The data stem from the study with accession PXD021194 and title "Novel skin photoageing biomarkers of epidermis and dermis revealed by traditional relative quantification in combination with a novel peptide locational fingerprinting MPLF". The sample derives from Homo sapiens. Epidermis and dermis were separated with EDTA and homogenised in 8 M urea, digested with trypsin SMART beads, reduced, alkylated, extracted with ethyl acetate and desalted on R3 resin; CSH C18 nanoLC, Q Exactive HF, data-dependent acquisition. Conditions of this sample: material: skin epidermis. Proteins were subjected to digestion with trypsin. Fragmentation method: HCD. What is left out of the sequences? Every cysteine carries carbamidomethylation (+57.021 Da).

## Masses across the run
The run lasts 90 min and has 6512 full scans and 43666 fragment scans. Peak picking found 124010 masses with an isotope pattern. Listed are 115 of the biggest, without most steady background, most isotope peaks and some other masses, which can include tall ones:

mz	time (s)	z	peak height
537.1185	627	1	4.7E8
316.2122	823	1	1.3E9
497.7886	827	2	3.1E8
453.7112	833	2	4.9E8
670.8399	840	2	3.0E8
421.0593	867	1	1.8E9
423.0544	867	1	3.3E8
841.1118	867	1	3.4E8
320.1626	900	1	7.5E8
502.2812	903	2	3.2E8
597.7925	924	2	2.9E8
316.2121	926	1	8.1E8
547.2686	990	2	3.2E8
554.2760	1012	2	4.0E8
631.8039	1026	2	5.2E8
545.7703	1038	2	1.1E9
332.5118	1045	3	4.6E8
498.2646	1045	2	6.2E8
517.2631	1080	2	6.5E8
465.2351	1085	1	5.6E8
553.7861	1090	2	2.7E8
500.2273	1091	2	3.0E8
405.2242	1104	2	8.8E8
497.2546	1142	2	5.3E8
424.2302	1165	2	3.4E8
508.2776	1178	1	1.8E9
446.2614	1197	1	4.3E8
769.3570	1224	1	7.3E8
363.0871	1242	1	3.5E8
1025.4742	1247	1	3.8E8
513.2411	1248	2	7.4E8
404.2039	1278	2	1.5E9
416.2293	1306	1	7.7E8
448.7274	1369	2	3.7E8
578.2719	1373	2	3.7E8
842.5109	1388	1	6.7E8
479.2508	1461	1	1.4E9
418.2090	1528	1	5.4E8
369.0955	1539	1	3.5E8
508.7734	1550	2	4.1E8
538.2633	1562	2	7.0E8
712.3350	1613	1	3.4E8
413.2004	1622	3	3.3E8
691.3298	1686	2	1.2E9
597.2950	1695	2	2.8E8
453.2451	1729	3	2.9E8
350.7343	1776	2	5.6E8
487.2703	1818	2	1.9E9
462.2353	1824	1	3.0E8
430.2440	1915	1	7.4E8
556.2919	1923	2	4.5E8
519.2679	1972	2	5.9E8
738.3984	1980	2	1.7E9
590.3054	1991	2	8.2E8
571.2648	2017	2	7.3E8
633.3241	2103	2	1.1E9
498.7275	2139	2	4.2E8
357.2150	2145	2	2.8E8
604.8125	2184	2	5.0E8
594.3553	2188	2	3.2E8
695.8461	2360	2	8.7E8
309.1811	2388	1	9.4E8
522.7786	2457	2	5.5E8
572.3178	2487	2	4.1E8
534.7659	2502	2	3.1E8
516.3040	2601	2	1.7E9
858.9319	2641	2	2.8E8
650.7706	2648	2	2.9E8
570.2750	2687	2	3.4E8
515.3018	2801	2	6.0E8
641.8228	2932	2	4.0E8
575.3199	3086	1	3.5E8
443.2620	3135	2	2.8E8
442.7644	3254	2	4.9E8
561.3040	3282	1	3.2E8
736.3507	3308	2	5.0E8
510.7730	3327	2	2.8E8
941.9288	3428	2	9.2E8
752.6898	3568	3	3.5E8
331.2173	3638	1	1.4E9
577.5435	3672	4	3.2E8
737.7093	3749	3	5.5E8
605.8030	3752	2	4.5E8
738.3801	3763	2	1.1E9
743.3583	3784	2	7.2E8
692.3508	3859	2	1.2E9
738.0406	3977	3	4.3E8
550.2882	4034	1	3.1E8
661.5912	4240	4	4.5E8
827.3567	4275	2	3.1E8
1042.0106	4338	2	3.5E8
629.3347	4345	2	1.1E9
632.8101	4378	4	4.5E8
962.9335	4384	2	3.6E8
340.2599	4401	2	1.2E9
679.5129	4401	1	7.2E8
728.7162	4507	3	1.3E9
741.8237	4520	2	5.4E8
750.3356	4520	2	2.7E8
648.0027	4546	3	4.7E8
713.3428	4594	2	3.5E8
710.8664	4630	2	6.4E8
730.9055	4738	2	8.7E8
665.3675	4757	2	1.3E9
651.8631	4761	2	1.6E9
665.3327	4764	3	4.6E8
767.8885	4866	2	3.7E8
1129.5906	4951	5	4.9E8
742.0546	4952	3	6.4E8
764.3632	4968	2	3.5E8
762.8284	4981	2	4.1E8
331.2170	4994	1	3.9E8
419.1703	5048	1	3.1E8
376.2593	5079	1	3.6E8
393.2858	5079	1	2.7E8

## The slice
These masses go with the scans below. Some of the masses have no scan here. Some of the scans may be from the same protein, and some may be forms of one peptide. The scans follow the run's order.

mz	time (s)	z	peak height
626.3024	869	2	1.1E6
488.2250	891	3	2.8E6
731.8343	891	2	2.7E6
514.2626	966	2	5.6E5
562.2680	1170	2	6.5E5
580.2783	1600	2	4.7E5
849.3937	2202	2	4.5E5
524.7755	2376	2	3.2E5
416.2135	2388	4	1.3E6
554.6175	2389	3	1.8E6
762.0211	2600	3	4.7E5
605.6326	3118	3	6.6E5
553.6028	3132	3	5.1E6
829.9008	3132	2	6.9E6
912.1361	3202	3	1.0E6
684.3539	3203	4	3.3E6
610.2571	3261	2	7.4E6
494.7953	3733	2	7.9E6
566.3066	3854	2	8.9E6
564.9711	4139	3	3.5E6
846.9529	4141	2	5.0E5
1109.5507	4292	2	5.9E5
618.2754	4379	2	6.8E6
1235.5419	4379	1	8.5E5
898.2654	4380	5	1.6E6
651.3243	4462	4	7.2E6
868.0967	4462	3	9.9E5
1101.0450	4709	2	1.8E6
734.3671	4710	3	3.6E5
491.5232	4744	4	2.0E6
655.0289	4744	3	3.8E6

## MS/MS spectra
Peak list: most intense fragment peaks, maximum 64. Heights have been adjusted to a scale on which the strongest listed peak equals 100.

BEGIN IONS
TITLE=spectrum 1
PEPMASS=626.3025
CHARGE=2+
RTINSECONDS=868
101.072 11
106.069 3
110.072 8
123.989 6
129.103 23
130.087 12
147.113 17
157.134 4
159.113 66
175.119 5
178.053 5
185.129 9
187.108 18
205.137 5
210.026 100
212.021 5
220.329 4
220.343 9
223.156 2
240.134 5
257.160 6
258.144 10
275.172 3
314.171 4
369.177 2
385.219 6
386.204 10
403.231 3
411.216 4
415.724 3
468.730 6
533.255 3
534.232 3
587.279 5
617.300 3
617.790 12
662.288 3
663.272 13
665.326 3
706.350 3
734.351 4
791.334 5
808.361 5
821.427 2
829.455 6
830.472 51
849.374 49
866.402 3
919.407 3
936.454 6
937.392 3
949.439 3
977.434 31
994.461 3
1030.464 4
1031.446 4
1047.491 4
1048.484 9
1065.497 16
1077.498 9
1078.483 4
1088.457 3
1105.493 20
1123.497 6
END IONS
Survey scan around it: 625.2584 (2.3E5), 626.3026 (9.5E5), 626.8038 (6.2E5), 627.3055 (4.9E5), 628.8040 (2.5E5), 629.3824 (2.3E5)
Sequences that fit: {"SVEDRFDQQK": 0.99}
Protein: Desmoplakin (DSP, P15924)
Annotation: immonium Q = 101.07, y1-H2O+ = 129.10, y1-NH3+ = 130.09, y1+ = 147.11, a2+ = 159.11, b2+ = 187.11, y2-H2O+ = 257.16, y2-NH3+ = 258.14, y2+ = 275.17, y3-H2O+ = 385.22, y3-NH3+ = 386.20, y3+ = 403.23, y6++ = 411.22, y7++ = 468.73, y8++ = 533.26, internal DRFD = 534.23, b5+ = 587.28, precursor-H2O++ = 617.30, precursor-NH3++ = 617.79, y5+ = 665.33, a6+ = 706.35, b6+ = 734.35, y6+ = 821.43, b7+ = 849.37, y7+ = 936.45, a8+ = 949.44, b8+ = 977.43, y8-H2O+ = 1047.49, y8+ = 1065.50, a9+ = 1077.50, b9-NH3+ = 1088.46, b9+ = 1105.49

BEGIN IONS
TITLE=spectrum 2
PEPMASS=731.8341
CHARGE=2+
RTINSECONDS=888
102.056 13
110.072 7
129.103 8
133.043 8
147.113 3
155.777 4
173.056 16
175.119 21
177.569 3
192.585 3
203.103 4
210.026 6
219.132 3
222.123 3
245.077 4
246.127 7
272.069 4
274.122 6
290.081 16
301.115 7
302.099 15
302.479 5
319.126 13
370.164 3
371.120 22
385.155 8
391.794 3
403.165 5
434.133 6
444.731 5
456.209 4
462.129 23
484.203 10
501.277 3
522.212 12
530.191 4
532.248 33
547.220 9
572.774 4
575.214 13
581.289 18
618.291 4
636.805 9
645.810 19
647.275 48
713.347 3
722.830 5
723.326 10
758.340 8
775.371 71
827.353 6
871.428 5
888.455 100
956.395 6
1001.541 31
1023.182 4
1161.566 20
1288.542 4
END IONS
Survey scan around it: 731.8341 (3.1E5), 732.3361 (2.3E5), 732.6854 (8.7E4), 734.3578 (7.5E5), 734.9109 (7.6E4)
Sequences that fit: {"GDECILKDNNER": 0.99}
Protein: Desmoplakin (DSP, P15924)
Annotation: immonium E = 102.06, immonium C(cam) = 133.04, b2+ = 173.06, y1+ = 175.12, internal DE = 245.08, internal CI-CO = 246.13, internal EC-H2O = 272.07, internal CI = 274.12, internal EC = 290.08, b3+ = 302.10, internal ECI-H2O = 385.16, internal ECI = 403.17, a4+ = 434.13, y7++ = 444.73, b4+ = 462.13, y8++ = 501.28, y4+ = 532.25, a5+ = 547.22, y9-NH3++ = 572.77, b5+ = 575.21, y9++ = 581.29, y10-H2O++ = 636.81, y10++ = 645.81, y5+ = 647.28, precursor-H2O++ = 722.83, precursor-NH3++ = 723.33, y6-NH3+ = 758.34, y6+ = 775.37, y7-NH3+ = 871.43, y7+ = 888.46, y8+ = 1001.54, y9+ = 1161.57, b11+ = 1288.54

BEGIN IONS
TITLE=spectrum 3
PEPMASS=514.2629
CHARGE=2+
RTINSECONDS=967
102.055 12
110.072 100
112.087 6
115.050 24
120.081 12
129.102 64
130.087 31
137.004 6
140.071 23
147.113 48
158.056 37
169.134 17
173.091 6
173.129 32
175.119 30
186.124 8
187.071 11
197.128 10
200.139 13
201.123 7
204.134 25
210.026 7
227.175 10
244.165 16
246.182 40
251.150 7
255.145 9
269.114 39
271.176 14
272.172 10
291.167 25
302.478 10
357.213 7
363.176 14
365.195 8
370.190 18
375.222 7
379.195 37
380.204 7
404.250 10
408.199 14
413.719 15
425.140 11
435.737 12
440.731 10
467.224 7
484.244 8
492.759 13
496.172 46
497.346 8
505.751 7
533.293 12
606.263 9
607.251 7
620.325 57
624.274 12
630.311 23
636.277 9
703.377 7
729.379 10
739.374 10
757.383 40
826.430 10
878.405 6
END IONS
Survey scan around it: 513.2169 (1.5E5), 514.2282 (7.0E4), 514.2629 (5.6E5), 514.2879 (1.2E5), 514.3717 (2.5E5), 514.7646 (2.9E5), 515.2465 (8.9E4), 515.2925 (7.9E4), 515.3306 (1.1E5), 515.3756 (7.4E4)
Sequences that fit: {"(+43.01)-NLHSEISGK": 0.90}
Protein: Desmoplakin (DSP, P15924)
Annotation: immonium E = 102.06, immonium H = 110.07, y1-H2O+ = 129.10, y1-NH3+ = 130.09, y1+ = 147.11, b1+ = 158.06, internal IS-CO = 173.13, y2-H2O+ = 186.12, internal IS = 201.12, y2+ = 204.13, internal LH = 251.15, y3+ = 291.17, y7-H2O++ = 370.19, y7++ = 379.20, a3+ = 380.20, y4+ = 404.25, b3+ = 408.20, y8++ = 435.74, internal LHSE = 467.22, precursor-NH3++ = 505.75, y5+ = 533.29, b5-H2O+ = 606.26, b5-NH3+ = 607.25, y6+ = 620.33, b5+ = 624.27, y7-H2O+ = 739.37, y7+ = 757.38

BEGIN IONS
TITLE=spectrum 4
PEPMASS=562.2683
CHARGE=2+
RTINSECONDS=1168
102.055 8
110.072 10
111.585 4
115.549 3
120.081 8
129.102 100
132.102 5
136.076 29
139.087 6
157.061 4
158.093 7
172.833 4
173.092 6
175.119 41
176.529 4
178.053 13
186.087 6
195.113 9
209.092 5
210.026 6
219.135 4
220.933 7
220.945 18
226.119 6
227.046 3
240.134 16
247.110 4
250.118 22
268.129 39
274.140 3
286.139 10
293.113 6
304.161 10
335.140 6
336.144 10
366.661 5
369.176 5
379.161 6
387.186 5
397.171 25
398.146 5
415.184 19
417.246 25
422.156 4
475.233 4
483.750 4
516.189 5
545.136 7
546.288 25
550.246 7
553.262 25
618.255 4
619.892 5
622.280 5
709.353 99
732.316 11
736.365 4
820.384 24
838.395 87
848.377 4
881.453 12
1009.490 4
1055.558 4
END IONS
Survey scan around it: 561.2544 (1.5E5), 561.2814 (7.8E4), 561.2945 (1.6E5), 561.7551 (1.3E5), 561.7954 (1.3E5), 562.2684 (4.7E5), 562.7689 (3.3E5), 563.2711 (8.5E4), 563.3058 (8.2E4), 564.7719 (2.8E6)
Sequences that fit: {"(+27.99)-EKEYEIER": 0.85}
Protein: Desmoplakin (DSP, P15924)
Annotation: immonium E = 102.06, immonium Y = 136.08, y1-NH3+ = 158.09, y1+ = 175.12, b2-H2O+ = 268.13, b2+ = 286.14, internal EY = 293.11, y2+ = 304.16, a3+ = 387.19, b3-H2O+ = 397.17, b3+ = 415.18, y3+ = 417.25, internal EYE = 422.16, y7-NH3++ = 475.23, y7++ = 483.75, y4+ = 546.29, precursor-H2O++ = 553.26, y5+ = 709.35, y6+ = 838.40

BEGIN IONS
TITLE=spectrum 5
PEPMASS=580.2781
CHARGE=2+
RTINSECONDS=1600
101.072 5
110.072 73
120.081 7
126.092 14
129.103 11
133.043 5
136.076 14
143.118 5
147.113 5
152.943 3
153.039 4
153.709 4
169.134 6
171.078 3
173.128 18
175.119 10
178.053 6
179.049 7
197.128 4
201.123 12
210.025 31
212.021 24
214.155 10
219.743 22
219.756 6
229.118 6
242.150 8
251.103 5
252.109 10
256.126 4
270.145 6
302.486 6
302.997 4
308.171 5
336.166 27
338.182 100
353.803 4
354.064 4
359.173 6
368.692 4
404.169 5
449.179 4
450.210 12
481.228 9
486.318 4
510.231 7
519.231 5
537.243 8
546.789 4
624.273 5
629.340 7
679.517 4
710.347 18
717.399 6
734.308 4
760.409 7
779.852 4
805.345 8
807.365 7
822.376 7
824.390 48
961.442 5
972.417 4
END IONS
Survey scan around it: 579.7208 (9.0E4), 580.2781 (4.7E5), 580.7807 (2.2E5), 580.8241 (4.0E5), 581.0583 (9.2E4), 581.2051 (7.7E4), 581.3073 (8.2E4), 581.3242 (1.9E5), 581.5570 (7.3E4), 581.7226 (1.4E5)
Sequences that fit: {"(+27.99)-GIHNSIGDYR": 0.85}
Protein: Desmoplakin (DSP, P15924)
Annotation: immonium H = 110.07, immonium Y = 136.08, internal SI-CO = 173.13, y1+ = 175.12, internal SI = 201.12, internal HN = 252.11, a3+ = 308.17, b3+ = 336.17, y2+ = 338.18, b4+ = 450.21, y8++ = 481.23, y4+ = 510.23, b5-H2O+ = 519.23, b5+ = 537.24, y6+ = 710.35, b8-NH3+ = 805.35, y7-NH3+ = 807.37, b8+ = 822.38, y7+ = 824.39, y8+ = 961.44

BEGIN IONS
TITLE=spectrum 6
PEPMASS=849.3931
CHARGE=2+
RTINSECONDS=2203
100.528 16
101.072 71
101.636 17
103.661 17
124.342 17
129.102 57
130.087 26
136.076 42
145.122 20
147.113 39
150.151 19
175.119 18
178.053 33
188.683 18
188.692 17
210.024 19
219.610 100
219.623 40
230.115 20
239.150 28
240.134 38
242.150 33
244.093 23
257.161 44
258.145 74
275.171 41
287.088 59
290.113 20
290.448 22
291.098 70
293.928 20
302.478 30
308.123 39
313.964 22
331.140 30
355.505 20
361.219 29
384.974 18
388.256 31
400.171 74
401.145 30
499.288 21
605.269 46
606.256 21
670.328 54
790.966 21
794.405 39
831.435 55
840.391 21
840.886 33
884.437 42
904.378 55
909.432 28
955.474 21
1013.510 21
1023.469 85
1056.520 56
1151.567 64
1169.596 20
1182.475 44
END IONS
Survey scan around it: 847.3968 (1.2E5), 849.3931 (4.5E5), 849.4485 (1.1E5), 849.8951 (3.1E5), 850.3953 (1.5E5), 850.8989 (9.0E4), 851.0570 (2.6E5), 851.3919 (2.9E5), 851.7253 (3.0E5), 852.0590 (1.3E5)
Sequences that fit: {"(+27.99)-FDQQKNDYDQLQK": 0.80}
Protein: Desmoplakin (DSP, P15924), if the peptide is right
Annotation: immonium Q = 101.07, y1-H2O+ = 129.10, y1-NH3+ = 130.09, immonium Y = 136.08, y1+ = 147.11, y2-H2O+ = 257.16, y2-NH3+ = 258.15, y2+ = 275.17, b2+ = 291.10, y3+ = 388.26, b3-H2O+ = 401.15, y4-NH3+ = 499.29, y6+ = 794.41, precursor-H2O++ = 840.39, precursor-NH3++ = 840.89, b7+ = 904.38, y7+ = 909.43, y8+ = 1023.47, y9+ = 1151.57, b9+ = 1182.48

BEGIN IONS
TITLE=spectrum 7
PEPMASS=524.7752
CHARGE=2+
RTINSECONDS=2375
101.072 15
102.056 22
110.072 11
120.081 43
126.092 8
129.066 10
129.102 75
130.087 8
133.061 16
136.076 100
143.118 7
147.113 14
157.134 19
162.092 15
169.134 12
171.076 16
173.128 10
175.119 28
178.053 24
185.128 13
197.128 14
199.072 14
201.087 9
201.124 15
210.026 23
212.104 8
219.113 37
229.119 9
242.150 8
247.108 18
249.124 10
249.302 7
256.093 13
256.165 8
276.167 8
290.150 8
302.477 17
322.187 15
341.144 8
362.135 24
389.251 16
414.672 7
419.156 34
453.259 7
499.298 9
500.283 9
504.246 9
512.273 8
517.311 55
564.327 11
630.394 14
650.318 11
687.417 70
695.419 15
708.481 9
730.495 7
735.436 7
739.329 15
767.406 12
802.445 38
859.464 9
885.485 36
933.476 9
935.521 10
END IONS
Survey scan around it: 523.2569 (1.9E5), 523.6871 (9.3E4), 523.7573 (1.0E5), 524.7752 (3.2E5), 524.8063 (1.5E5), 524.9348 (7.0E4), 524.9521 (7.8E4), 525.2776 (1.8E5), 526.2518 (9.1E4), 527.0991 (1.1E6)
Sequences that fit: {"(+26.02)-YGDGIQLTR": 0.85}
Protein: Desmoplakin (DSP, P15924)
Annotation: immonium Q = 101.07, immonium Y = 136.08, a1+ = 162.09, y1+ = 175.12, a2+ = 219.11, internal IQ = 242.15, b2+ = 247.11, y2+ = 276.17, b3+ = 362.14, y3+ = 389.25, b4+ = 419.16, y4-H2O+ = 499.30, y4-NH3+ = 500.28, y4+ = 517.31, y5+ = 630.39, y6+ = 687.42, y7+ = 802.45, y8+ = 859.46

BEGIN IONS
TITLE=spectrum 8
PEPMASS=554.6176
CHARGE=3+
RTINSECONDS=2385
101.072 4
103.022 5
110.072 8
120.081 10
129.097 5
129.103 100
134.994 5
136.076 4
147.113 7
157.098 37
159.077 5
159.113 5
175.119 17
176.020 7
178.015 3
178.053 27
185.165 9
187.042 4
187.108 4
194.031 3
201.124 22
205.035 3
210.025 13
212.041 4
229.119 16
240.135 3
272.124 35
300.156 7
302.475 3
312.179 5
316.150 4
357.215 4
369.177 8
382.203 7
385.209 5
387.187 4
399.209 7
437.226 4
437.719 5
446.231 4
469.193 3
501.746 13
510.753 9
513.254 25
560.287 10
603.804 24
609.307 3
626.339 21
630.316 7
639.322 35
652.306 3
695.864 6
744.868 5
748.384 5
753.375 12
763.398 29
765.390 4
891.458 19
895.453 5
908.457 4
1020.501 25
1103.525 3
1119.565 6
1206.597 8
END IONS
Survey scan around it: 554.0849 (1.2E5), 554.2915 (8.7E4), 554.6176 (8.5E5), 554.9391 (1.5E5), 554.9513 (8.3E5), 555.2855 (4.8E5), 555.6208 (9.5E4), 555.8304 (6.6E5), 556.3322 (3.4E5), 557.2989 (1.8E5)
Sequences that fit: {"GVDLASVEQHINSHR": 0.99}
Protein: Desmoplakin (DSP, P15924)
Annotation: immonium Q = 101.07, immonium H = 110.07, a2+ = 129.10, b2+ = 157.10, internal AS = 159.08, internal SV-CO = 159.11, y1+ = 175.12, internal SV = 187.11, internal DL-CO = 201.12, internal DL = 229.12, b3+ = 272.12, internal DLA = 300.16, y2+ = 312.18, internal SVE = 316.15, a4+ = 357.22, y6++ = 382.20, b4+ = 385.21, internal DLAS = 387.19, y3+ = 399.21, y7-H2O++ = 437.23, y7-NH3++ = 437.72, y7++ = 446.23, y8-H2O++ = 501.75, y8++ = 510.75, y4+ = 513.25, y9++ = 560.29, y10++ = 603.80, y5-NH3+ = 609.31, y5+ = 626.34, y11-H2O++ = 630.32, y11++ = 639.32, y12++ = 695.86, y13-NH3++ = 744.87, y13++ = 753.38, y6+ = 763.40, y7+ = 891.46, y8+ = 1020.50, y9+ = 1119.57, y10+ = 1206.60

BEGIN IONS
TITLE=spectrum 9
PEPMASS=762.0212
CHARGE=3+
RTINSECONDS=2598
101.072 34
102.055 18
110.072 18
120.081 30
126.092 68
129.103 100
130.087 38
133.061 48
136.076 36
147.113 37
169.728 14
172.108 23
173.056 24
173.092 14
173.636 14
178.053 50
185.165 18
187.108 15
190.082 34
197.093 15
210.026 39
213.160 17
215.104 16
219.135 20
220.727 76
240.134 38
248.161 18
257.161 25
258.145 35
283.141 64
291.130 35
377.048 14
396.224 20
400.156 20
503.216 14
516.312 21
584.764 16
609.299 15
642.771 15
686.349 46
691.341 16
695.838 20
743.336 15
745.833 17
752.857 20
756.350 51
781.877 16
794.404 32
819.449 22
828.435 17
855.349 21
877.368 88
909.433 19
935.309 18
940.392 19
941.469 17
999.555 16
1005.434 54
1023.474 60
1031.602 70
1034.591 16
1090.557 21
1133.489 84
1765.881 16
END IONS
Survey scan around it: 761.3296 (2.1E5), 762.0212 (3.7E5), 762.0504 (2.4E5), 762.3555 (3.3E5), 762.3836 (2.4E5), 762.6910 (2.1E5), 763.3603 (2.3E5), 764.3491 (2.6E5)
Sequences that fit: {"(+27.99)-SVEDRFDQQKNDYDQLQK": 0.85}
Protein: Desmoplakin (DSP, P15924)
Annotation: immonium Q = 101.07, immonium E = 102.06, immonium F = 120.08, y1-H2O+ = 129.10, y1-NH3+ = 130.09, immonium Y = 136.08, y1+ = 147.11, a2+ = 187.11, b2-H2O+ = 197.09, b2+ = 215.10, y2-H2O+ = 257.16, y2-NH3+ = 258.15, b8++ = 503.22, y4+ = 516.31, y11-NH3++ = 695.84, b12++ = 745.83, y12-H2O++ = 752.86, precursor-NH3+++ = 756.35, y6+ = 794.40, b7+ = 877.37, y7+ = 909.43, b15-NH3++ = 940.39, b8+ = 1005.43, y8+ = 1023.47, b9+ = 1133.49

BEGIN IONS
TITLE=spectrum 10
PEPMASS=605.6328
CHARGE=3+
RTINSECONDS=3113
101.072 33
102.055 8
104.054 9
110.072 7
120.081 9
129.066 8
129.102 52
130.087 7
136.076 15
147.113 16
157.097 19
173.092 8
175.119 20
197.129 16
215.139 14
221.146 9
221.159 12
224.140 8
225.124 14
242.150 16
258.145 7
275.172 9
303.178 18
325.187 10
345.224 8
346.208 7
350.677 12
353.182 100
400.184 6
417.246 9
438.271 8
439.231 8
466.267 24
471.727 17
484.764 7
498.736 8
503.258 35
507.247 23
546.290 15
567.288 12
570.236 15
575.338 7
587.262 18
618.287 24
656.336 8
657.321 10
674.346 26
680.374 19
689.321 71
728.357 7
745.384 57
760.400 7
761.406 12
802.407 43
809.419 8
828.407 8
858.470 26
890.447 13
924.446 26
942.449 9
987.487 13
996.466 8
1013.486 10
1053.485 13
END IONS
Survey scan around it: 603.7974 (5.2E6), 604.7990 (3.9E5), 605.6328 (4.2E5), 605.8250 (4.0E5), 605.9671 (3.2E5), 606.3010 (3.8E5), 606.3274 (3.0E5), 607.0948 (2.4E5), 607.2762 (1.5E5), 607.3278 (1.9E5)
Sequences that fit: {"(+27.99)-KQCANLQAAIADAEQR": 0.40}
Protein: Keratin, type II cytoskeletal 6B (KRT6B, P04259) (or a close relative), if the peptide is right
Annotation: immonium Q = 101.07, immonium E = 102.06, a1+ = 129.10, b1+ = 157.10, y1+ = 175.12, y2+ = 303.18, b8++ = 471.73, b9-NH3++ = 498.74, y4+ = 503.26, b9++ = 507.25, y5+ = 618.29, y6+ = 689.32, y7+ = 802.41, b8-H2O+ = 924.45, b8+ = 942.45, b9-NH3+ = 996.47, b9+ = 1013.49

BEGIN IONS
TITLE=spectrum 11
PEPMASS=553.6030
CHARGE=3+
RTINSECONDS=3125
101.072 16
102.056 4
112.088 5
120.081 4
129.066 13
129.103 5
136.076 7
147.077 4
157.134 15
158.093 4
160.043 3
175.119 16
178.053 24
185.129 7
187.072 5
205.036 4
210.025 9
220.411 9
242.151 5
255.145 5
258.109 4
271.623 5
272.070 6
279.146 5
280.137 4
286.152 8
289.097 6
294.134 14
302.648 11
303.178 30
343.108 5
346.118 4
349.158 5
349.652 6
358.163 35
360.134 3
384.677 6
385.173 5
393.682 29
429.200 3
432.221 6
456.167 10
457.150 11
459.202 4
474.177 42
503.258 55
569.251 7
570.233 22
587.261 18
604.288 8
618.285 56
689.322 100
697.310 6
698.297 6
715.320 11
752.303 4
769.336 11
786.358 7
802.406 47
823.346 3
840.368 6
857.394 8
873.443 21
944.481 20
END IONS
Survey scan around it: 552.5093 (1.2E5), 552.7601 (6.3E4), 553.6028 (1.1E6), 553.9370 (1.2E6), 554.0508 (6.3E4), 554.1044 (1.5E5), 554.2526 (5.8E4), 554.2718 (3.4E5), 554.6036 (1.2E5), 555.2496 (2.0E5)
Sequences that fit: {"QCANLQAAIADAEQR": 0.99}
Protein: Keratin, type II cytoskeletal 6B (KRT6B, P04259) (or a close relative)
Annotation: a1+ = 101.07, immonium E = 102.06, immonium R-NH3 = 112.09, internal AI-CO = 157.13, y1-NH3+ = 158.09, y1+ = 175.12, internal AI = 185.13, internal AD = 187.07, internal LQ = 242.15, internal EQ = 258.11, b2-NH3+ = 272.07, y2-NH3+ = 286.15, b2+ = 289.10, y2+ = 303.18, b3-NH3+ = 343.11, internal CAN = 346.12, b3+ = 360.13, y3+ = 432.22, b4-H2O+ = 456.17, b4-NH3+ = 457.15, internal CANL = 459.20, b4+ = 474.18, y4+ = 503.26, b5-H2O+ = 569.25, b5-NH3+ = 570.23, b5+ = 587.26, y5+ = 618.29, y6+ = 689.32, b6-H2O+ = 697.31, b6-NH3+ = 698.30, b6+ = 715.32, b7-NH3+ = 769.34, b7+ = 786.36, y7+ = 802.41, b8-NH3+ = 840.37, b8+ = 857.39, y8+ = 873.44, y9+ = 944.48

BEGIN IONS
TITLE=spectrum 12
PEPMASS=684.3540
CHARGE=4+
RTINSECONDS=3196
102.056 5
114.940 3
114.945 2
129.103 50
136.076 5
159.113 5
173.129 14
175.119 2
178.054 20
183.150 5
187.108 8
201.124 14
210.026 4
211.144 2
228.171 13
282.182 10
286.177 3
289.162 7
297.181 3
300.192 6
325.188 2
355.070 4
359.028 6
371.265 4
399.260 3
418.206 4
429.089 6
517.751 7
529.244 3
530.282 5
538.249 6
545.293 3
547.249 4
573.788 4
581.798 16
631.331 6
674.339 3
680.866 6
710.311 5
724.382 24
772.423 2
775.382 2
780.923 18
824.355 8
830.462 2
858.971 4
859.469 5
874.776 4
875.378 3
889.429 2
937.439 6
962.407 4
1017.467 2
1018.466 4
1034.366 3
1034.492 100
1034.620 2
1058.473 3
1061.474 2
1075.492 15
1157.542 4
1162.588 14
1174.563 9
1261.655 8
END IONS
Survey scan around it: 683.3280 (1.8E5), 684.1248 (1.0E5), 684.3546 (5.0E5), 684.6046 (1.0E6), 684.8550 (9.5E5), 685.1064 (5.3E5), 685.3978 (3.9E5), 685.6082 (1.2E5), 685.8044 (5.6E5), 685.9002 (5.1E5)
Sequences that fit: {"ISTDKETNEGVLSVVKPLNYEENR": 0.99}
Protein: Desmocollin-3 (DSC3, Q14574)
Annotation: immonium E = 102.06, immonium Y = 136.08, internal SV-CO = 159.11, a2+ = 173.13, y1+ = 175.12, internal PL-CO = 183.15, internal SV = 187.11, b2+ = 201.12, internal PL = 211.14, internal VK = 228.17, internal VLS-H2O = 282.18, internal SVV = 286.18, y2+ = 289.16, internal VLS = 300.19, internal PLN = 325.19, internal VLSV = 399.26, y3+ = 418.21, y8++ = 517.75, b10++ = 538.25, b5+ = 545.29, y4+ = 547.25, y9++ = 581.80, y10++ = 631.33, b6+ = 674.34, y11++ = 680.87, y5+ = 710.31, y12++ = 724.38, b7+ = 775.38, y13++ = 780.92, y6+ = 824.36, y14++ = 830.46, y15++ = 858.97, y15++ isotope = 859.47, b8+ = 889.43, y7+ = 937.44, y8-NH3+ = 1017.47, b9+ = 1018.47, y8+ = 1034.49, b10-NH3+ = 1058.47, b10+ = 1075.49, b11-NH3+ = 1157.54, y9+ = 1162.59, b11+ = 1174.56, y10+ = 1261.66

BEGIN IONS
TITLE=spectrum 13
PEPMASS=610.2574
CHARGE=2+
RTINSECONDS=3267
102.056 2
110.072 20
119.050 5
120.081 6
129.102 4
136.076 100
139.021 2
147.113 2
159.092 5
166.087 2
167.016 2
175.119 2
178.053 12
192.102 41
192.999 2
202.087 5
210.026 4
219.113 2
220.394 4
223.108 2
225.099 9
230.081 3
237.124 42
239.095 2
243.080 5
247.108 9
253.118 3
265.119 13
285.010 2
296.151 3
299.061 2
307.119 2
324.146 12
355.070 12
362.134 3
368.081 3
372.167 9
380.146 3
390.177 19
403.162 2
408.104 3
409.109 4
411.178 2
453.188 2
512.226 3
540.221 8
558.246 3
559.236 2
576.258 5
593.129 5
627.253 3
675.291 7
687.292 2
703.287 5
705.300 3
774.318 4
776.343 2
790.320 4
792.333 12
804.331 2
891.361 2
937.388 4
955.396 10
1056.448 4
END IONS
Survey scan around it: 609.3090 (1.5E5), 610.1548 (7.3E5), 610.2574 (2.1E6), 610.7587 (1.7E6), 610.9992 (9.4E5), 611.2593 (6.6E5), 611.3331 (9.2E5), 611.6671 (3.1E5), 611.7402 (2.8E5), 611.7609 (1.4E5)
Sequences that fit: {"YTYSEWHSF": 0.99}
Protein: Desmocollin-3 (DSC3, Q14574) (or a close relative)
Annotation: immonium E = 102.06, immonium H = 110.07, immonium F = 120.08, immonium Y = 136.08, immonium W = 159.09, y1+ = 166.09, internal HS = 225.10, a2+ = 237.12, b2-H2O+ = 247.11, y2+ = 253.12, b2+ = 265.12, internal WH-CO = 296.15, internal WH = 324.15, internal YSE-H2O = 362.13, y3-H2O+ = 372.17, internal YSE = 380.15, y3+ = 390.18, internal SEW = 403.16, internal WHS = 411.18, internal EWH = 453.19, internal SEWH = 540.22, y4-H2O+ = 558.25, y4+ = 576.26, y5-H2O+ = 687.29, y5+ = 705.30, y6-H2O+ = 774.32, y6+ = 792.33, y7-H2O+ = 937.39, y7+ = 955.40, y8+ = 1056.45

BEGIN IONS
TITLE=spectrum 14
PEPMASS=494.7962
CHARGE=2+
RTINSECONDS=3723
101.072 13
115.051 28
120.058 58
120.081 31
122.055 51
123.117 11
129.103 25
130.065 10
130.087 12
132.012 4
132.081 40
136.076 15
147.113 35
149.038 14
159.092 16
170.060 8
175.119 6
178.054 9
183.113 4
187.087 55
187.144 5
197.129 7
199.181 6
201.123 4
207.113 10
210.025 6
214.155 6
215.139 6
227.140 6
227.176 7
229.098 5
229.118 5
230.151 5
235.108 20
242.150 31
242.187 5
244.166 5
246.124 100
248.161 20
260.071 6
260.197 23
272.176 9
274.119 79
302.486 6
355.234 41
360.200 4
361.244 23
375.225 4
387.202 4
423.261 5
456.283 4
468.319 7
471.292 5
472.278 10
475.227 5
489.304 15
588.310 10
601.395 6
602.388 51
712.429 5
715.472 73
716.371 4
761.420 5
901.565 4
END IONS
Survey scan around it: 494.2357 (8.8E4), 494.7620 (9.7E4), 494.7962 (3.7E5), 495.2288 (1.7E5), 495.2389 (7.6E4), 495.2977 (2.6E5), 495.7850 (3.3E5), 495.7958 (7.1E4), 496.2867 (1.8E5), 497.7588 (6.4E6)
Sequences that fit: {"SWILQITK": 0.99}
Protein: Desmoplakin (DSP, P15924)
Annotation: immonium Q = 101.07, y1-H2O+ = 129.10, y1-NH3+ = 130.09, y1+ = 147.11, immonium W = 159.09, internal IT-CO = 187.14, internal IT-H2O = 197.13, internal IL-CO = 199.18, internal LQ-CO = 214.16, internal IT = 215.14, internal IL = 227.18, y2-H2O+ = 230.15, internal LQ = 242.15, a2+ = 246.12, y2+ = 248.16, b2+ = 274.12, internal ILQ = 355.23, y3+ = 361.24, b3+ = 387.20, internal LQIT = 456.28, internal ILQI = 468.32, y4-H2O+ = 471.29, y4-NH3+ = 472.28, y4+ = 489.30, y5+ = 602.39, y6+ = 715.47

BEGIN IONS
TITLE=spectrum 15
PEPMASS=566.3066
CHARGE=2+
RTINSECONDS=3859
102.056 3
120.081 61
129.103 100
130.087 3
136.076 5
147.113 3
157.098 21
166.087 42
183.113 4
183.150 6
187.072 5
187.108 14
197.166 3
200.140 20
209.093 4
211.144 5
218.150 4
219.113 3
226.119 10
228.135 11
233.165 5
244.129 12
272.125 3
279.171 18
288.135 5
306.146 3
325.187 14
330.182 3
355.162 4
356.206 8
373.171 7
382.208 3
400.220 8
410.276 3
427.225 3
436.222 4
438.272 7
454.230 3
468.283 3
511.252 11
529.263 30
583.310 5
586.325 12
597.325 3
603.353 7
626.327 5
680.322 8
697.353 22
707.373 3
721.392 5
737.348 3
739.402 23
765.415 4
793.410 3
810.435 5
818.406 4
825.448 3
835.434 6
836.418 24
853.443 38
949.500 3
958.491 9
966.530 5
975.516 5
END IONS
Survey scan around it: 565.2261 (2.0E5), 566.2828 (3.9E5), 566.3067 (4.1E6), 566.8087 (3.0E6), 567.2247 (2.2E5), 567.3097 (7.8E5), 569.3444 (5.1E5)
Sequences that fit: {"GVDKEPLNLF": 0.99}
Protein: Desmocollin-3 (DSC3, Q14574)
Annotation: immonium E = 102.06, immonium F = 120.08, a2+ = 129.10, b2+ = 157.10, y1+ = 166.09, internal PL-CO = 183.15, internal LN-CO = 200.14, internal PL = 211.14, internal LN = 228.14, a3+ = 244.13, b3+ = 272.13, y2+ = 279.17, internal PLN = 325.19, internal DKE-H2O = 355.16, internal DKE = 373.17, b4-H2O+ = 382.21, b4+ = 400.22, b8++ = 427.23, internal PLNL = 438.27, internal EPLN = 454.23, internal KEPL = 468.28, b5-H2O+ = 511.25, b5+ = 529.26, y5-NH3+ = 586.33, y5+ = 603.35, b7-H2O+ = 721.39, b7+ = 739.40, a8+ = 825.45, b8-H2O+ = 835.43, b8-NH3+ = 836.42, b8+ = 853.44, b9-NH3+ = 949.50, y8-NH3+ = 958.49, b9+ = 966.53, y8+ = 975.52

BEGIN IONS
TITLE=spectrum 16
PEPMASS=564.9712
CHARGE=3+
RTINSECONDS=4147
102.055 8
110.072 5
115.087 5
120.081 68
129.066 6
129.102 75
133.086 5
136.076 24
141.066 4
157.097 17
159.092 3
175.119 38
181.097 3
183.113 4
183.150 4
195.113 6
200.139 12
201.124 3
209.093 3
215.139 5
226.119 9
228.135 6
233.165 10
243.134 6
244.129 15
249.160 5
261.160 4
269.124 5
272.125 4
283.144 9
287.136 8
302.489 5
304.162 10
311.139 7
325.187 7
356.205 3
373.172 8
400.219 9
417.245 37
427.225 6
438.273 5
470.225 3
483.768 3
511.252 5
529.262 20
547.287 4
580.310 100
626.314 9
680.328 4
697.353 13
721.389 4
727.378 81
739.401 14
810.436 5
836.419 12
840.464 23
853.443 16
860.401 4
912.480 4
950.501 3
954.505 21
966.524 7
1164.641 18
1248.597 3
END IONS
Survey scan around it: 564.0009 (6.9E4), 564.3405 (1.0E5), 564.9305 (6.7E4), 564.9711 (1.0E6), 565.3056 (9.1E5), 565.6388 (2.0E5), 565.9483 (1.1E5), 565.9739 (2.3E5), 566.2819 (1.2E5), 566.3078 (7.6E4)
Against scan 15, the neutral mass is about 561.29 Da heavier. Recurring here: scan 15's b2+, b3+, b4+, b5+, b7+, b8+, b8++ and b9+. Shifted by that mass: that scan's y1+ to 727.38 (y5+ here), y2+ to 840.46 (y6+ here), y5+ to 1164.64 (y9+ here).
Sequences that fit: {"GVDKEPLNLFYIER": 0.99}
Protein: Desmocollin-3 (DSC3, Q14574)
Annotation: immonium E = 102.06, immonium F = 120.08, a2+ = 129.10, immonium Y = 136.08, b2+ = 157.10, y1+ = 175.12, internal LN-CO = 200.14, internal IE-CO = 215.14, internal LN = 228.14, internal LF-CO = 233.17, internal IE = 243.13, a3+ = 244.13, internal LF = 261.16, b3+ = 272.13, internal FY-CO = 283.14, y2-NH3+ = 287.14, y2+ = 304.16, internal FY = 311.14, internal PLN = 325.19, internal DKE = 373.17, b4+ = 400.22, y3+ = 417.25, b8++ = 427.23, internal PLNL = 438.27, internal DKEP = 470.23, b9++ = 483.77, b5-H2O+ = 511.25, b5+ = 529.26, y4+ = 580.31, b6+ = 626.31, b7-H2O+ = 721.39, y5+ = 727.38, b7+ = 739.40, b8-NH3+ = 836.42, y6+ = 840.46, b8+ = 853.44, y7+ = 954.51, b9+ = 966.52, y9+ = 1164.64

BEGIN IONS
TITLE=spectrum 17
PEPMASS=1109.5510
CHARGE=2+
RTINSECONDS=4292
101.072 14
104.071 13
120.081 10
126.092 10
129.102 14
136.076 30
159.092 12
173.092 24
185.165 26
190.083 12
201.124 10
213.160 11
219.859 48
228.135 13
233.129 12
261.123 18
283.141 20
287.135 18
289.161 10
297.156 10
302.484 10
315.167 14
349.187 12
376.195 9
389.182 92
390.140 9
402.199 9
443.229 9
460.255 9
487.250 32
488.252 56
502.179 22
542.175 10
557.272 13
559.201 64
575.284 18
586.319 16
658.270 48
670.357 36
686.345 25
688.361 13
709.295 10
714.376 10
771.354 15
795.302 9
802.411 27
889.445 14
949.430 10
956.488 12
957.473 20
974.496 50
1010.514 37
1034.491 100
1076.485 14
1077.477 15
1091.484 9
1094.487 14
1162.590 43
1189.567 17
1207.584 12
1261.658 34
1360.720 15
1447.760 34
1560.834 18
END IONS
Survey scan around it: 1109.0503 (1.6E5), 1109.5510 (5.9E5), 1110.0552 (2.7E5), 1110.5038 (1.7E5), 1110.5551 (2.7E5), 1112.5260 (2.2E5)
Relative to scan 12, this peptide measures about 516.30 Da lighter. Recurring here: that scan's y2+, y8+, y9+ and y10+. Shifted by that mass: scan 12's b9+ to 502.18 (b4+ here), b10+ to 559.20 (b5+ here), b11+ to 658.27 (b6+ here).
Sequences that fit: {"(+27.99)-ETNEGVLSVVKPLNYEENR": 0.85}
Protein: Desmocollin-3 (DSC3, Q14574)
Annotation: immonium Y = 136.08, y2+ = 289.16, internal PLNY = 488.25, b4+ = 502.18, b5-NH3+ = 542.18, b5+ = 559.20, b6+ = 658.27, b7+ = 771.35, y8+ = 1034.49, y9+ = 1162.59, y10+ = 1261.66, y11+ = 1360.72, y12+ = 1447.76, y13+ = 1560.83

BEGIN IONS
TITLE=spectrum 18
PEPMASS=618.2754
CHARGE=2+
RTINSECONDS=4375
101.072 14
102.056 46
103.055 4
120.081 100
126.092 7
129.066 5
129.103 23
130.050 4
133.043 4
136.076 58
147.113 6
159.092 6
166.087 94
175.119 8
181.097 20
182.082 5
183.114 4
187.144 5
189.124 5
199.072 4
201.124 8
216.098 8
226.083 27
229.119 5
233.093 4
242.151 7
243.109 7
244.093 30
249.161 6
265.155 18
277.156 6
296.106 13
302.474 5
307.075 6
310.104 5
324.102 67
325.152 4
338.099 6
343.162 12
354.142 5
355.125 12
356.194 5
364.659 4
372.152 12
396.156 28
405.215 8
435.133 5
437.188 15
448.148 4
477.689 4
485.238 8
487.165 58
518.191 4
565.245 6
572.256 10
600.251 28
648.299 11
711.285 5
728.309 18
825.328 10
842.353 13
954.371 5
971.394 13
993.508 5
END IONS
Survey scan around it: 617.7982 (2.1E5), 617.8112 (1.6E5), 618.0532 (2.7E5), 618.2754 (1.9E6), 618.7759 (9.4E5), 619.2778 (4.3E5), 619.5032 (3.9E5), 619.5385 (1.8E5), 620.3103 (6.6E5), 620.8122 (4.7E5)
Sequences that fit: {"YCYLQNEVF": 0.99}
Protein: Desmoplakin (DSP, P15924)
Annotation: immonium Q = 101.07, immonium E = 102.06, immonium F = 120.08, immonium C(cam) = 133.04, immonium Y = 136.08, y1+ = 166.09, internal EV-CO = 201.12, internal NE-CO = 216.10, internal NE-H2O = 226.08, internal EV = 229.12, internal LQ = 242.15, internal QN = 243.11, internal NE = 244.09, internal YL-CO = 249.16, y2+ = 265.16, internal YL = 277.16, a2+ = 296.11, b2+ = 324.10, internal NEV-H2O = 325.15, internal NEV = 343.16, internal QNE-H2O = 354.14, internal LQN = 356.19, internal QNE = 372.15, internal YLQ = 405.22, internal CYL = 437.19, internal LQNE = 485.24, b3+ = 487.17, internal CYLQ = 565.25, a4+ = 572.26, b4+ = 600.25, b5-NH3+ = 711.29, b5+ = 728.31, b6-NH3+ = 825.33, b6+ = 842.35, b7-NH3+ = 954.37, b7+ = 971.39

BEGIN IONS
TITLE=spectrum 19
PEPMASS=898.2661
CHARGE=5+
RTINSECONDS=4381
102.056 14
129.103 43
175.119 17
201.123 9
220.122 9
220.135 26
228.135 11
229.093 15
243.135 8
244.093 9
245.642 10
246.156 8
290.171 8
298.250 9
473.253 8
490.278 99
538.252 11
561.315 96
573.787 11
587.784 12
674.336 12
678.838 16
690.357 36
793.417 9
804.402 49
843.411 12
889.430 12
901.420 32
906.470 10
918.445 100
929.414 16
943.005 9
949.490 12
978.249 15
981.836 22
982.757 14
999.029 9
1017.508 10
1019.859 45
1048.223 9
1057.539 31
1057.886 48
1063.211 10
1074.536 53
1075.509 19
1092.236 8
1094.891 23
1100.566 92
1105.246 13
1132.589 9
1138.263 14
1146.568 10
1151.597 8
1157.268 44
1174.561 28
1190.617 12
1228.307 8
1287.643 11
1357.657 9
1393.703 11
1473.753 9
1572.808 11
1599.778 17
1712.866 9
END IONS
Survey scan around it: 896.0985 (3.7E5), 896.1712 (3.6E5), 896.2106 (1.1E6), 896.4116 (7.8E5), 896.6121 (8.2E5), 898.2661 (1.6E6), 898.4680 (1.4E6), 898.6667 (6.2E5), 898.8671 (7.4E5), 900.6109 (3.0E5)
Sequences that fit: {"ISTDKETNEGVLSVVKPLNYEENRQVNLEIGVNNEAPFAR selected as M+1": 0.98}
Protein: Desmocollin-3 (DSC3, Q14574)
Annotation: immonium E = 102.06, y1+ = 175.12, b2+ = 201.12, internal LN = 228.14, internal NN = 229.09, internal LE = 243.14, internal NE = 244.09, y4++ = 245.64, y2+ = 246.16, y4-NH3+ = 473.25, y4+ = 490.28, b10++ = 538.25, y5+ = 561.32, b11++ = 587.78, b6+ = 674.34, b13-H2O++ = 678.84, y6+ = 690.36, y7+ = 804.40, b8+ = 889.43, y8-NH3+ = 901.42, y8+ = 918.45, b26+++ = 981.84, y9+ = 1017.51, b27+++ = 1019.86, b28+++ = 1057.54, y10+ = 1074.54, b29+++ = 1100.57, b30+++ = 1138.26, a11+ = 1146.57, b31+++ = 1157.27, b11+ = 1174.56, b33+++ = 1228.31, b12+ = 1287.64, b13-NH3+ = 1357.66, y24++ = 1393.70, b14+ = 1473.75, b15+ = 1572.81

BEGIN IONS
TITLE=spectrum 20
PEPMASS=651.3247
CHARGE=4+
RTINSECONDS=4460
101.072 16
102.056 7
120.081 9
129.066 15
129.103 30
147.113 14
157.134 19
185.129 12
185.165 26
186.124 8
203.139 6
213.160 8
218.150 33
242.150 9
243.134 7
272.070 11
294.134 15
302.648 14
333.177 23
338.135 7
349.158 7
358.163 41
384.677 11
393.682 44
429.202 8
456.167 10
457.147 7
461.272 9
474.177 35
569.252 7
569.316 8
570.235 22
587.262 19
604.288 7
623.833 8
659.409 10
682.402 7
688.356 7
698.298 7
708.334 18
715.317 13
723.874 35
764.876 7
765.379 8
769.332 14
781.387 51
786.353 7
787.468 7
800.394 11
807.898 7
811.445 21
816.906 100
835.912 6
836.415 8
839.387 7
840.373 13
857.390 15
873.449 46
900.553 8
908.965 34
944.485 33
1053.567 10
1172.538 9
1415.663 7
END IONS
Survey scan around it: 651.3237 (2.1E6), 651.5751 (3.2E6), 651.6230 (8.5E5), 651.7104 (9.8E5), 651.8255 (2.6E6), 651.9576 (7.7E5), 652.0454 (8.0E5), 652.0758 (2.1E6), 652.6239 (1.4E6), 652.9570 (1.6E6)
Compared with scan 11, this peptide measures about 943.48 Da heavier. The peaks in common include scan 11's b4+, b5+, b6+, b7+ and b8+.
Sequences that fit: {"QCANLQAAIADAEQRGEMALKDAK": 0.99}
Protein: Keratin, type II cytoskeletal 6B (KRT6B, P04259) (or a close relative)
Annotation: a1+ = 101.07, immonium E = 102.06, y1-H2O+ = 129.10, y1+ = 147.11, internal AI-CO = 157.13, internal AI = 185.13, y2+ = 218.15, internal LQ = 242.15, b2-NH3+ = 272.07, y3+ = 333.18, b4-H2O+ = 456.17, b4-NH3+ = 457.15, y4+ = 461.27, b4+ = 474.18, b5-H2O+ = 569.25, b5-NH3+ = 570.24, b5+ = 587.26, y11++ = 623.83, y12++ = 688.36, b6-NH3+ = 698.30, b6+ = 715.32, y13++ = 723.87, b7-NH3+ = 769.33, y14++ = 781.39, b7+ = 786.35, y15-H2O++ = 807.90, y15++ = 816.91, b8-H2O+ = 839.39, b8-NH3+ = 840.37, b8+ = 857.39, y16++ = 873.45, y17++ = 908.97, y18++ = 944.49
Further peaks fit a co-eluting peptide: RNVQALEIELQSQLALK, 3+, precursor 651.71. Ions: b5+ = 569.32, y6+ = 659.41, b6+ = 682.40, y7+ = 787.47, b7+ = 811.45, y8+ = 900.55, b9+ = 1053.57

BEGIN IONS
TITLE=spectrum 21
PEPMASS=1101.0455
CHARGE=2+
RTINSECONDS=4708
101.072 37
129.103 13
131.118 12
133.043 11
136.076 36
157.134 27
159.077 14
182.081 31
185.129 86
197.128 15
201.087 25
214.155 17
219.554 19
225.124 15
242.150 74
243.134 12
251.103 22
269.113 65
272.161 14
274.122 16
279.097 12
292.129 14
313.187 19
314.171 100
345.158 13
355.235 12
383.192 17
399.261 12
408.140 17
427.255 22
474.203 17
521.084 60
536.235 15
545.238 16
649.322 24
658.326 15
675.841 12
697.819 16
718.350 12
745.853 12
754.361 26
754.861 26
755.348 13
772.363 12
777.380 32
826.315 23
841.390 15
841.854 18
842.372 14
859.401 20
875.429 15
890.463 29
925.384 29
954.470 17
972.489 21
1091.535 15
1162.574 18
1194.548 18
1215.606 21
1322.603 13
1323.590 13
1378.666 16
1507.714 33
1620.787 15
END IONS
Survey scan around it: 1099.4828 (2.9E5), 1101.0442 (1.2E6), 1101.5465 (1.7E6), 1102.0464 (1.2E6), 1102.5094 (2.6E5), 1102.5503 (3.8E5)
Sequences that fit: {"IAELCANSIKDYELQLASY": 0.99}
Protein: Desmoplakin (DSP, P15924)
Annotation: immonium Q = 101.07, immonium C(cam) = 133.04, immonium Y = 136.08, a2+ = 157.13, internal AS = 159.08, y1+ = 182.08, b2+ = 185.13, internal AE = 201.09, internal LQ-CO = 214.16, internal EL-H2O = 225.12, internal LQ = 242.15, internal EL = 243.13, y2-H2O+ = 251.10, y2+ = 269.11, internal LAS = 272.16, internal LC = 274.12, internal DY = 279.10, internal QLA = 313.19, b3+ = 314.17, internal LCA = 345.16, internal LQL = 355.24, a4+ = 399.26, internal DYE = 408.14, b4+ = 427.26, internal AELC = 474.20, internal KDYE = 536.24, b6+ = 658.33, b13-NH3++ = 745.85, b13++ = 754.36, b13++ isotope = 754.86, b7-NH3+ = 755.35, b7+ = 772.36, b8-H2O+ = 841.39, b8-NH3+ = 842.37, b8+ = 859.40, b9-H2O+ = 954.47, b9+ = 972.49, b11+ = 1215.61, b12+ = 1378.67, b13+ = 1507.71, b14+ = 1620.79

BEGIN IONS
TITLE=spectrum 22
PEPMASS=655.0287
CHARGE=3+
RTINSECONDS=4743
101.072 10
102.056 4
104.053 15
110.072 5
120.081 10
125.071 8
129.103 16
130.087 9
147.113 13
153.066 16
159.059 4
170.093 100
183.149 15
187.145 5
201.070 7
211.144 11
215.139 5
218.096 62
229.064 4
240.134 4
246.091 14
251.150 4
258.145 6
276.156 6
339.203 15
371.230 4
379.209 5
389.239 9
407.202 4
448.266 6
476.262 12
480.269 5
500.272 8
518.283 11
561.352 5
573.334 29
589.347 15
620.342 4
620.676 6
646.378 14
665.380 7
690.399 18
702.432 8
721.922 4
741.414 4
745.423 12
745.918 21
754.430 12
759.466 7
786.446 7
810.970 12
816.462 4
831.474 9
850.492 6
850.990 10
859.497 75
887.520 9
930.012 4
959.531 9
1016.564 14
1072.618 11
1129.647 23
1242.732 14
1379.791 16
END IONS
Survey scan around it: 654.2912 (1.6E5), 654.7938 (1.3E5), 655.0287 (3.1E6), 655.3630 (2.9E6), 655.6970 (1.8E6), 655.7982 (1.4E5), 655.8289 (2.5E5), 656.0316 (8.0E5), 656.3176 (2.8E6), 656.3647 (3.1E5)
Sequences that fit: {"NMPLQHLLEQIKELEK": 0.99}
Protein: Desmoplakin (DSP, P15924)
Annotation: immonium Q = 101.07, immonium E = 102.06, immonium M = 104.05, immonium H = 110.07, y1-H2O+ = 129.10, y1-NH3+ = 130.09, y1+ = 147.11, internal PL-CO = 183.15, internal PL = 211.14, a2+ = 218.10, b2-NH3+ = 229.06, b2+ = 246.09, internal HL = 251.15, y2-H2O+ = 258.15, y2+ = 276.16, internal PLQ = 339.20, y3-H2O+ = 371.23, internal LQH = 379.21, y3+ = 389.24, internal PLQH = 476.26, y4-H2O+ = 500.27, y4+ = 518.28, y14+++ = 573.33, internal PLQHL = 589.35, y5+ = 646.38, y11++ = 690.40, internal PLQHLL = 702.43, y12-H2O++ = 745.42, y12-NH3++ = 745.92, y12++ = 754.43, y6+ = 759.47, y13++ = 810.97, y14-H2O++ = 850.49, y14-NH3++ = 850.99, y14++ = 859.50, y7+ = 887.52, y8+ = 1016.56, y9+ = 1129.65, y10+ = 1242.73, y11+ = 1379.79

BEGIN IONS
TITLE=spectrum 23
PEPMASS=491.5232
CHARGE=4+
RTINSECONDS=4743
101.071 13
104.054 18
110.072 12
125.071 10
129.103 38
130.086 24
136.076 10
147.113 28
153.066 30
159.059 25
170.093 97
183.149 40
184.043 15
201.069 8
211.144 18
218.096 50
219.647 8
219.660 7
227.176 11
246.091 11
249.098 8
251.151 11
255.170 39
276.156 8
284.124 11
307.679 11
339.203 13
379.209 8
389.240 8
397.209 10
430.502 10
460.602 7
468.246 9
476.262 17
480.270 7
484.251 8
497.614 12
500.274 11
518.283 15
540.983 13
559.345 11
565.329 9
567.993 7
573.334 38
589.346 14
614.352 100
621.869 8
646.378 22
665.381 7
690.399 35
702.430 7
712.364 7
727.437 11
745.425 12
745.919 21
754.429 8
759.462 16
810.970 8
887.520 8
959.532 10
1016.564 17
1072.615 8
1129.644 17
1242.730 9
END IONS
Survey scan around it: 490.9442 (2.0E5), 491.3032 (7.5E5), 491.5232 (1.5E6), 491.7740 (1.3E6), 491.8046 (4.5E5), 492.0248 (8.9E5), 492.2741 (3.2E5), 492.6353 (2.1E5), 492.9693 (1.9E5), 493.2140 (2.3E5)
The same neutral mass as scan 22, at another charge and at about the same time. The peaks in common include scan 22's y7+, y8+, y9+, y10+, y11++, y12++, y13++ and y14+++.
Sequences that fit: {"NMPLQHLLEQIKELEK": 0.99}
Protein: Desmoplakin (DSP, P15924)
Annotation: immonium Q = 101.07, immonium M = 104.05, immonium H = 110.07, y1-H2O+ = 129.10, y1-NH3+ = 130.09, y1+ = 147.11, a2+ = 218.10, b2+ = 246.09, y2+ = 276.16, internal PLQ = 339.20, internal LQH = 379.21, y3+ = 389.24, y11+++ = 460.60, internal PLQH = 476.26, y4-H2O+ = 500.27, y4+ = 518.28, y13+++ = 540.98, y9++ = 565.33, y14+++ = 573.33, internal PLQHL = 589.35, y10++ = 621.87, y5+ = 646.38, y11++ = 690.40, internal PLQHLL = 702.43, y12-H2O++ = 745.43, y12-NH3++ = 745.92, y12++ = 754.43, y6+ = 759.46, y13++ = 810.97, y7+ = 887.52, y8+ = 1016.56, y9+ = 1129.64, y10+ = 1242.73

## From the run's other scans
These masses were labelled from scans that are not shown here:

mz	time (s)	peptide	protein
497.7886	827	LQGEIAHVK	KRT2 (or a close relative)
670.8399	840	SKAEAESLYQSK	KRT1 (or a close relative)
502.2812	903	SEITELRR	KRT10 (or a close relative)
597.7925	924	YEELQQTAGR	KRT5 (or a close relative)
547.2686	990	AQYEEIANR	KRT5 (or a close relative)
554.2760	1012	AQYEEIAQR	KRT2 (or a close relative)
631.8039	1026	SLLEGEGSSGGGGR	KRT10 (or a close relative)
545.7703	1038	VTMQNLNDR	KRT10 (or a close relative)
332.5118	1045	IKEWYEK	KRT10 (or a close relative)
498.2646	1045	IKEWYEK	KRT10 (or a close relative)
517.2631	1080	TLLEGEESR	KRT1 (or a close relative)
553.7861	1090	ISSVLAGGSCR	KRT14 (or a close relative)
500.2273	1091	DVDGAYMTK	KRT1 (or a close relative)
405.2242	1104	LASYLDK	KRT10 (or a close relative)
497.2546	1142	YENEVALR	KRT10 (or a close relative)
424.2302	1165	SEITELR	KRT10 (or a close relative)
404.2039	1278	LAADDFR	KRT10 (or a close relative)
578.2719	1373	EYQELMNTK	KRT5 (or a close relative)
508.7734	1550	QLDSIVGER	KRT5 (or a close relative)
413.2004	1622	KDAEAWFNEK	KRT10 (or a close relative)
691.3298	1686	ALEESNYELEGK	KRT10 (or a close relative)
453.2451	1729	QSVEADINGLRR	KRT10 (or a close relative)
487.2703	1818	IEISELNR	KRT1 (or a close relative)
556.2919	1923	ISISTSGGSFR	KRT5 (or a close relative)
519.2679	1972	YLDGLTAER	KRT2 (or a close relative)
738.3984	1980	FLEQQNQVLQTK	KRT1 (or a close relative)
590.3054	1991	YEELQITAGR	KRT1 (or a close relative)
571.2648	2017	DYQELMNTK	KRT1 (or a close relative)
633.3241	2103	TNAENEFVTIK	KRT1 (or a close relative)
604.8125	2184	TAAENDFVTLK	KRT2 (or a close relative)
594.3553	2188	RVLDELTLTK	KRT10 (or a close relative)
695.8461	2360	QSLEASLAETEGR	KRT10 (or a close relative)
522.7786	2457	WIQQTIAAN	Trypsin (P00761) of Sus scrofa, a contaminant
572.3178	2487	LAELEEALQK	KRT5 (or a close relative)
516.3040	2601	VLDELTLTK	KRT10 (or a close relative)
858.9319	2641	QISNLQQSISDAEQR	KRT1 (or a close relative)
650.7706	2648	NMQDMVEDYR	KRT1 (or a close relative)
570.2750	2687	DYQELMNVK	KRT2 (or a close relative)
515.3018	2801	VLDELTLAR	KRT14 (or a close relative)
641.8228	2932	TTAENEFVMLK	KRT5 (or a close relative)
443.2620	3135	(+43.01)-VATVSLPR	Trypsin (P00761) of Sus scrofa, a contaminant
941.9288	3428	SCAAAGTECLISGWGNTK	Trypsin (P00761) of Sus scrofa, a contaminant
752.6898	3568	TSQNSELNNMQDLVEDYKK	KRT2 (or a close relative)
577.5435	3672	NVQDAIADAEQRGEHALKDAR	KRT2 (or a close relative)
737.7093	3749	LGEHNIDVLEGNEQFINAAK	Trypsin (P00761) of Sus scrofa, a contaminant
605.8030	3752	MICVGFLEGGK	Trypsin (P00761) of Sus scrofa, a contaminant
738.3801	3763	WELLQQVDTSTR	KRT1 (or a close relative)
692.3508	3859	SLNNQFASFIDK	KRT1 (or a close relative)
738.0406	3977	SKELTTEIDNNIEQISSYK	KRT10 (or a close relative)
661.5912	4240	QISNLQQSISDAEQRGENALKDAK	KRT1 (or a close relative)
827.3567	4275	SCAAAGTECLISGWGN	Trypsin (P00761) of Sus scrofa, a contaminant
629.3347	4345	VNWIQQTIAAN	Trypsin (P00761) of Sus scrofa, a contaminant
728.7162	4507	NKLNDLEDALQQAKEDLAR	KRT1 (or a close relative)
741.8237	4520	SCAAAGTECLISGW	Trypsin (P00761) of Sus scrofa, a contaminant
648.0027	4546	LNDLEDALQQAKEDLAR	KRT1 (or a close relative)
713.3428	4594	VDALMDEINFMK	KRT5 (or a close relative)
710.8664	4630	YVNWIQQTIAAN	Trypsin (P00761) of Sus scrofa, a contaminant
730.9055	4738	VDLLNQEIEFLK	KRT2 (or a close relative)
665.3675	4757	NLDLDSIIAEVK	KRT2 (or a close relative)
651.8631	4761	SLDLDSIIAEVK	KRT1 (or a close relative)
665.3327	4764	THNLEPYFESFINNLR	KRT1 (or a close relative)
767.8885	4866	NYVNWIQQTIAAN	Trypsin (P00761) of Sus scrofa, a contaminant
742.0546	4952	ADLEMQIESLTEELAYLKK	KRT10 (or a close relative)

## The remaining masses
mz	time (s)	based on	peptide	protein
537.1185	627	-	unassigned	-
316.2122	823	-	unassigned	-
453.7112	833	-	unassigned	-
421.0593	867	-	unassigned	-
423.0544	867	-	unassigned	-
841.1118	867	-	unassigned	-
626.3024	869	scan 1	SVEDRFDQQK	DSP
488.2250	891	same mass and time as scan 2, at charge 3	GDECILKDNNER	DSP
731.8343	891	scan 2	GDECILKDNNER	DSP
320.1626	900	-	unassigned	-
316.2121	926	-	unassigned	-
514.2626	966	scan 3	(+43.01)-NLHSEISGK	DSP
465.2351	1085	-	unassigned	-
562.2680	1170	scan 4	(+27.99)-EKEYEIER	DSP
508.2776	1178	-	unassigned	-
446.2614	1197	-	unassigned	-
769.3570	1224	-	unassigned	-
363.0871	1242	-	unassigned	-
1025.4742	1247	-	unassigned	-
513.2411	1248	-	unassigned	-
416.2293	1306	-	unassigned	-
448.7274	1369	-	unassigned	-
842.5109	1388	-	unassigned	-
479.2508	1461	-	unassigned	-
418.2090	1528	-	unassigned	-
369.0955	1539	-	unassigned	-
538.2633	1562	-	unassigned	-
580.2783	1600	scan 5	(+27.99)-GIHNSIGDYR	DSP
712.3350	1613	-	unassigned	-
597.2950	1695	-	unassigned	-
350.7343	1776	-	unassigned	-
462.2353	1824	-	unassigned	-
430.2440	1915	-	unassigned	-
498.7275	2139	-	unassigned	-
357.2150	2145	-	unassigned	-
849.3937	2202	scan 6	(+27.99)-FDQQKNDYDQLQK (uncertain)	DSP, if the peptide is right
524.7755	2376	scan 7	(+26.02)-YGDGIQLTR	DSP
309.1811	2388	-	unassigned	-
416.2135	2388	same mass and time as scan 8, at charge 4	GVDLASVEQHINSHR	DSP
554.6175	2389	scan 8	GVDLASVEQHINSHR	DSP
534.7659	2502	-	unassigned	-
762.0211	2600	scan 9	(+27.99)-SVEDRFDQQKNDYDQLQK	DSP
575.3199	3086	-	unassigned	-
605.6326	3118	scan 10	(+27.99)-KQCANLQAAIADAEQR (only a guess)	KRT6B (or a close relative), if the peptide is right
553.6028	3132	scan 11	QCANLQAAIADAEQR	KRT6B (or a close relative)
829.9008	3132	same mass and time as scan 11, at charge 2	QCANLQAAIADAEQR	KRT6B (or a close relative)
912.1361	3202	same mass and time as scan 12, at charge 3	ISTDKETNEGVLSVVKPLNYEENR	DSC3
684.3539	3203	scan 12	ISTDKETNEGVLSVVKPLNYEENR	DSC3
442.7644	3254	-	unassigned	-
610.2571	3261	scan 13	YTYSEWHSF	DSC3 (or a close relative)
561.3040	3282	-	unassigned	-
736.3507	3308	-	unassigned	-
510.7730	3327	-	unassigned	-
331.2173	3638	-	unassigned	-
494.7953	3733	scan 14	SWILQITK	DSP
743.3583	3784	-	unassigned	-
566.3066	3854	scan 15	GVDKEPLNLF	DSC3
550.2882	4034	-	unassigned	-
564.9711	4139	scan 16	GVDKEPLNLFYIER	DSC3
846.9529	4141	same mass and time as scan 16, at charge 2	GVDKEPLNLFYIER	DSC3
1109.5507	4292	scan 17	(+27.99)-ETNEGVLSVVKPLNYEENR	DSC3
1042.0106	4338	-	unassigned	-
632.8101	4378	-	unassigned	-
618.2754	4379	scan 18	YCYLQNEVF	DSP
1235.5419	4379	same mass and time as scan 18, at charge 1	YCYLQNEVF	DSP
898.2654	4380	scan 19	ISTDKETNEGVLSVVKPLNYEENRQVNLEIGVNNEAPFAR selected as M+1	DSC3
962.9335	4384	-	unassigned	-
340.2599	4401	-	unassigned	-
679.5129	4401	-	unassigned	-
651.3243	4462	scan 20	QCANLQAAIADAEQRGEMALKDAK	KRT6B (or a close relative)
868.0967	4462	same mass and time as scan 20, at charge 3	QCANLQAAIADAEQRGEMALKDAK	KRT6B (or a close relative)
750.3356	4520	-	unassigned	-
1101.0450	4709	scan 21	IAELCANSIKDYELQLASY	DSP
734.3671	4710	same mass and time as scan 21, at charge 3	IAELCANSIKDYELQLASY	DSP
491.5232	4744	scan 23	NMPLQHLLEQIKELEK	DSP
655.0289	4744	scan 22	NMPLQHLLEQIKELEK	DSP
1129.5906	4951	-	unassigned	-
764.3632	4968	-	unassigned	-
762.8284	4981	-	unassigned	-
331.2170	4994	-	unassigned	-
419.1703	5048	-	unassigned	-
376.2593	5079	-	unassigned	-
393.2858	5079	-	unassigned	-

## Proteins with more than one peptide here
- Scans 1, 2, 3, 4, 5, 7, 8, 9, 14, 18, 21, 22 and 23: 12 peptides of Desmoplakin (DSP, P15924). These scans cover residues 95-103, 208-232, 359-366, 408-423, 479-490, 739-747, 932-940, 950-968, 1127-1144 and 1166-1173 of its 2871 residues. Scan 6 may belong here too.
- Scans 11 and 20: 2 peptides of Keratin, type II cytoskeletal 6B (KRT6B, P04259). These scans cover residues 401-424 of its 564 residues. Each could also come from a close relative. Scan 10 may belong here too.
- Scans 12, 13, 15, 16, 17 and 19: 6 peptides of Desmocollin-3 (DSC3, Q14574). These scans cover residues 177-190, 406-445 and 816-824 of its 896 residues. 1 of the peptides could also come from a close relative.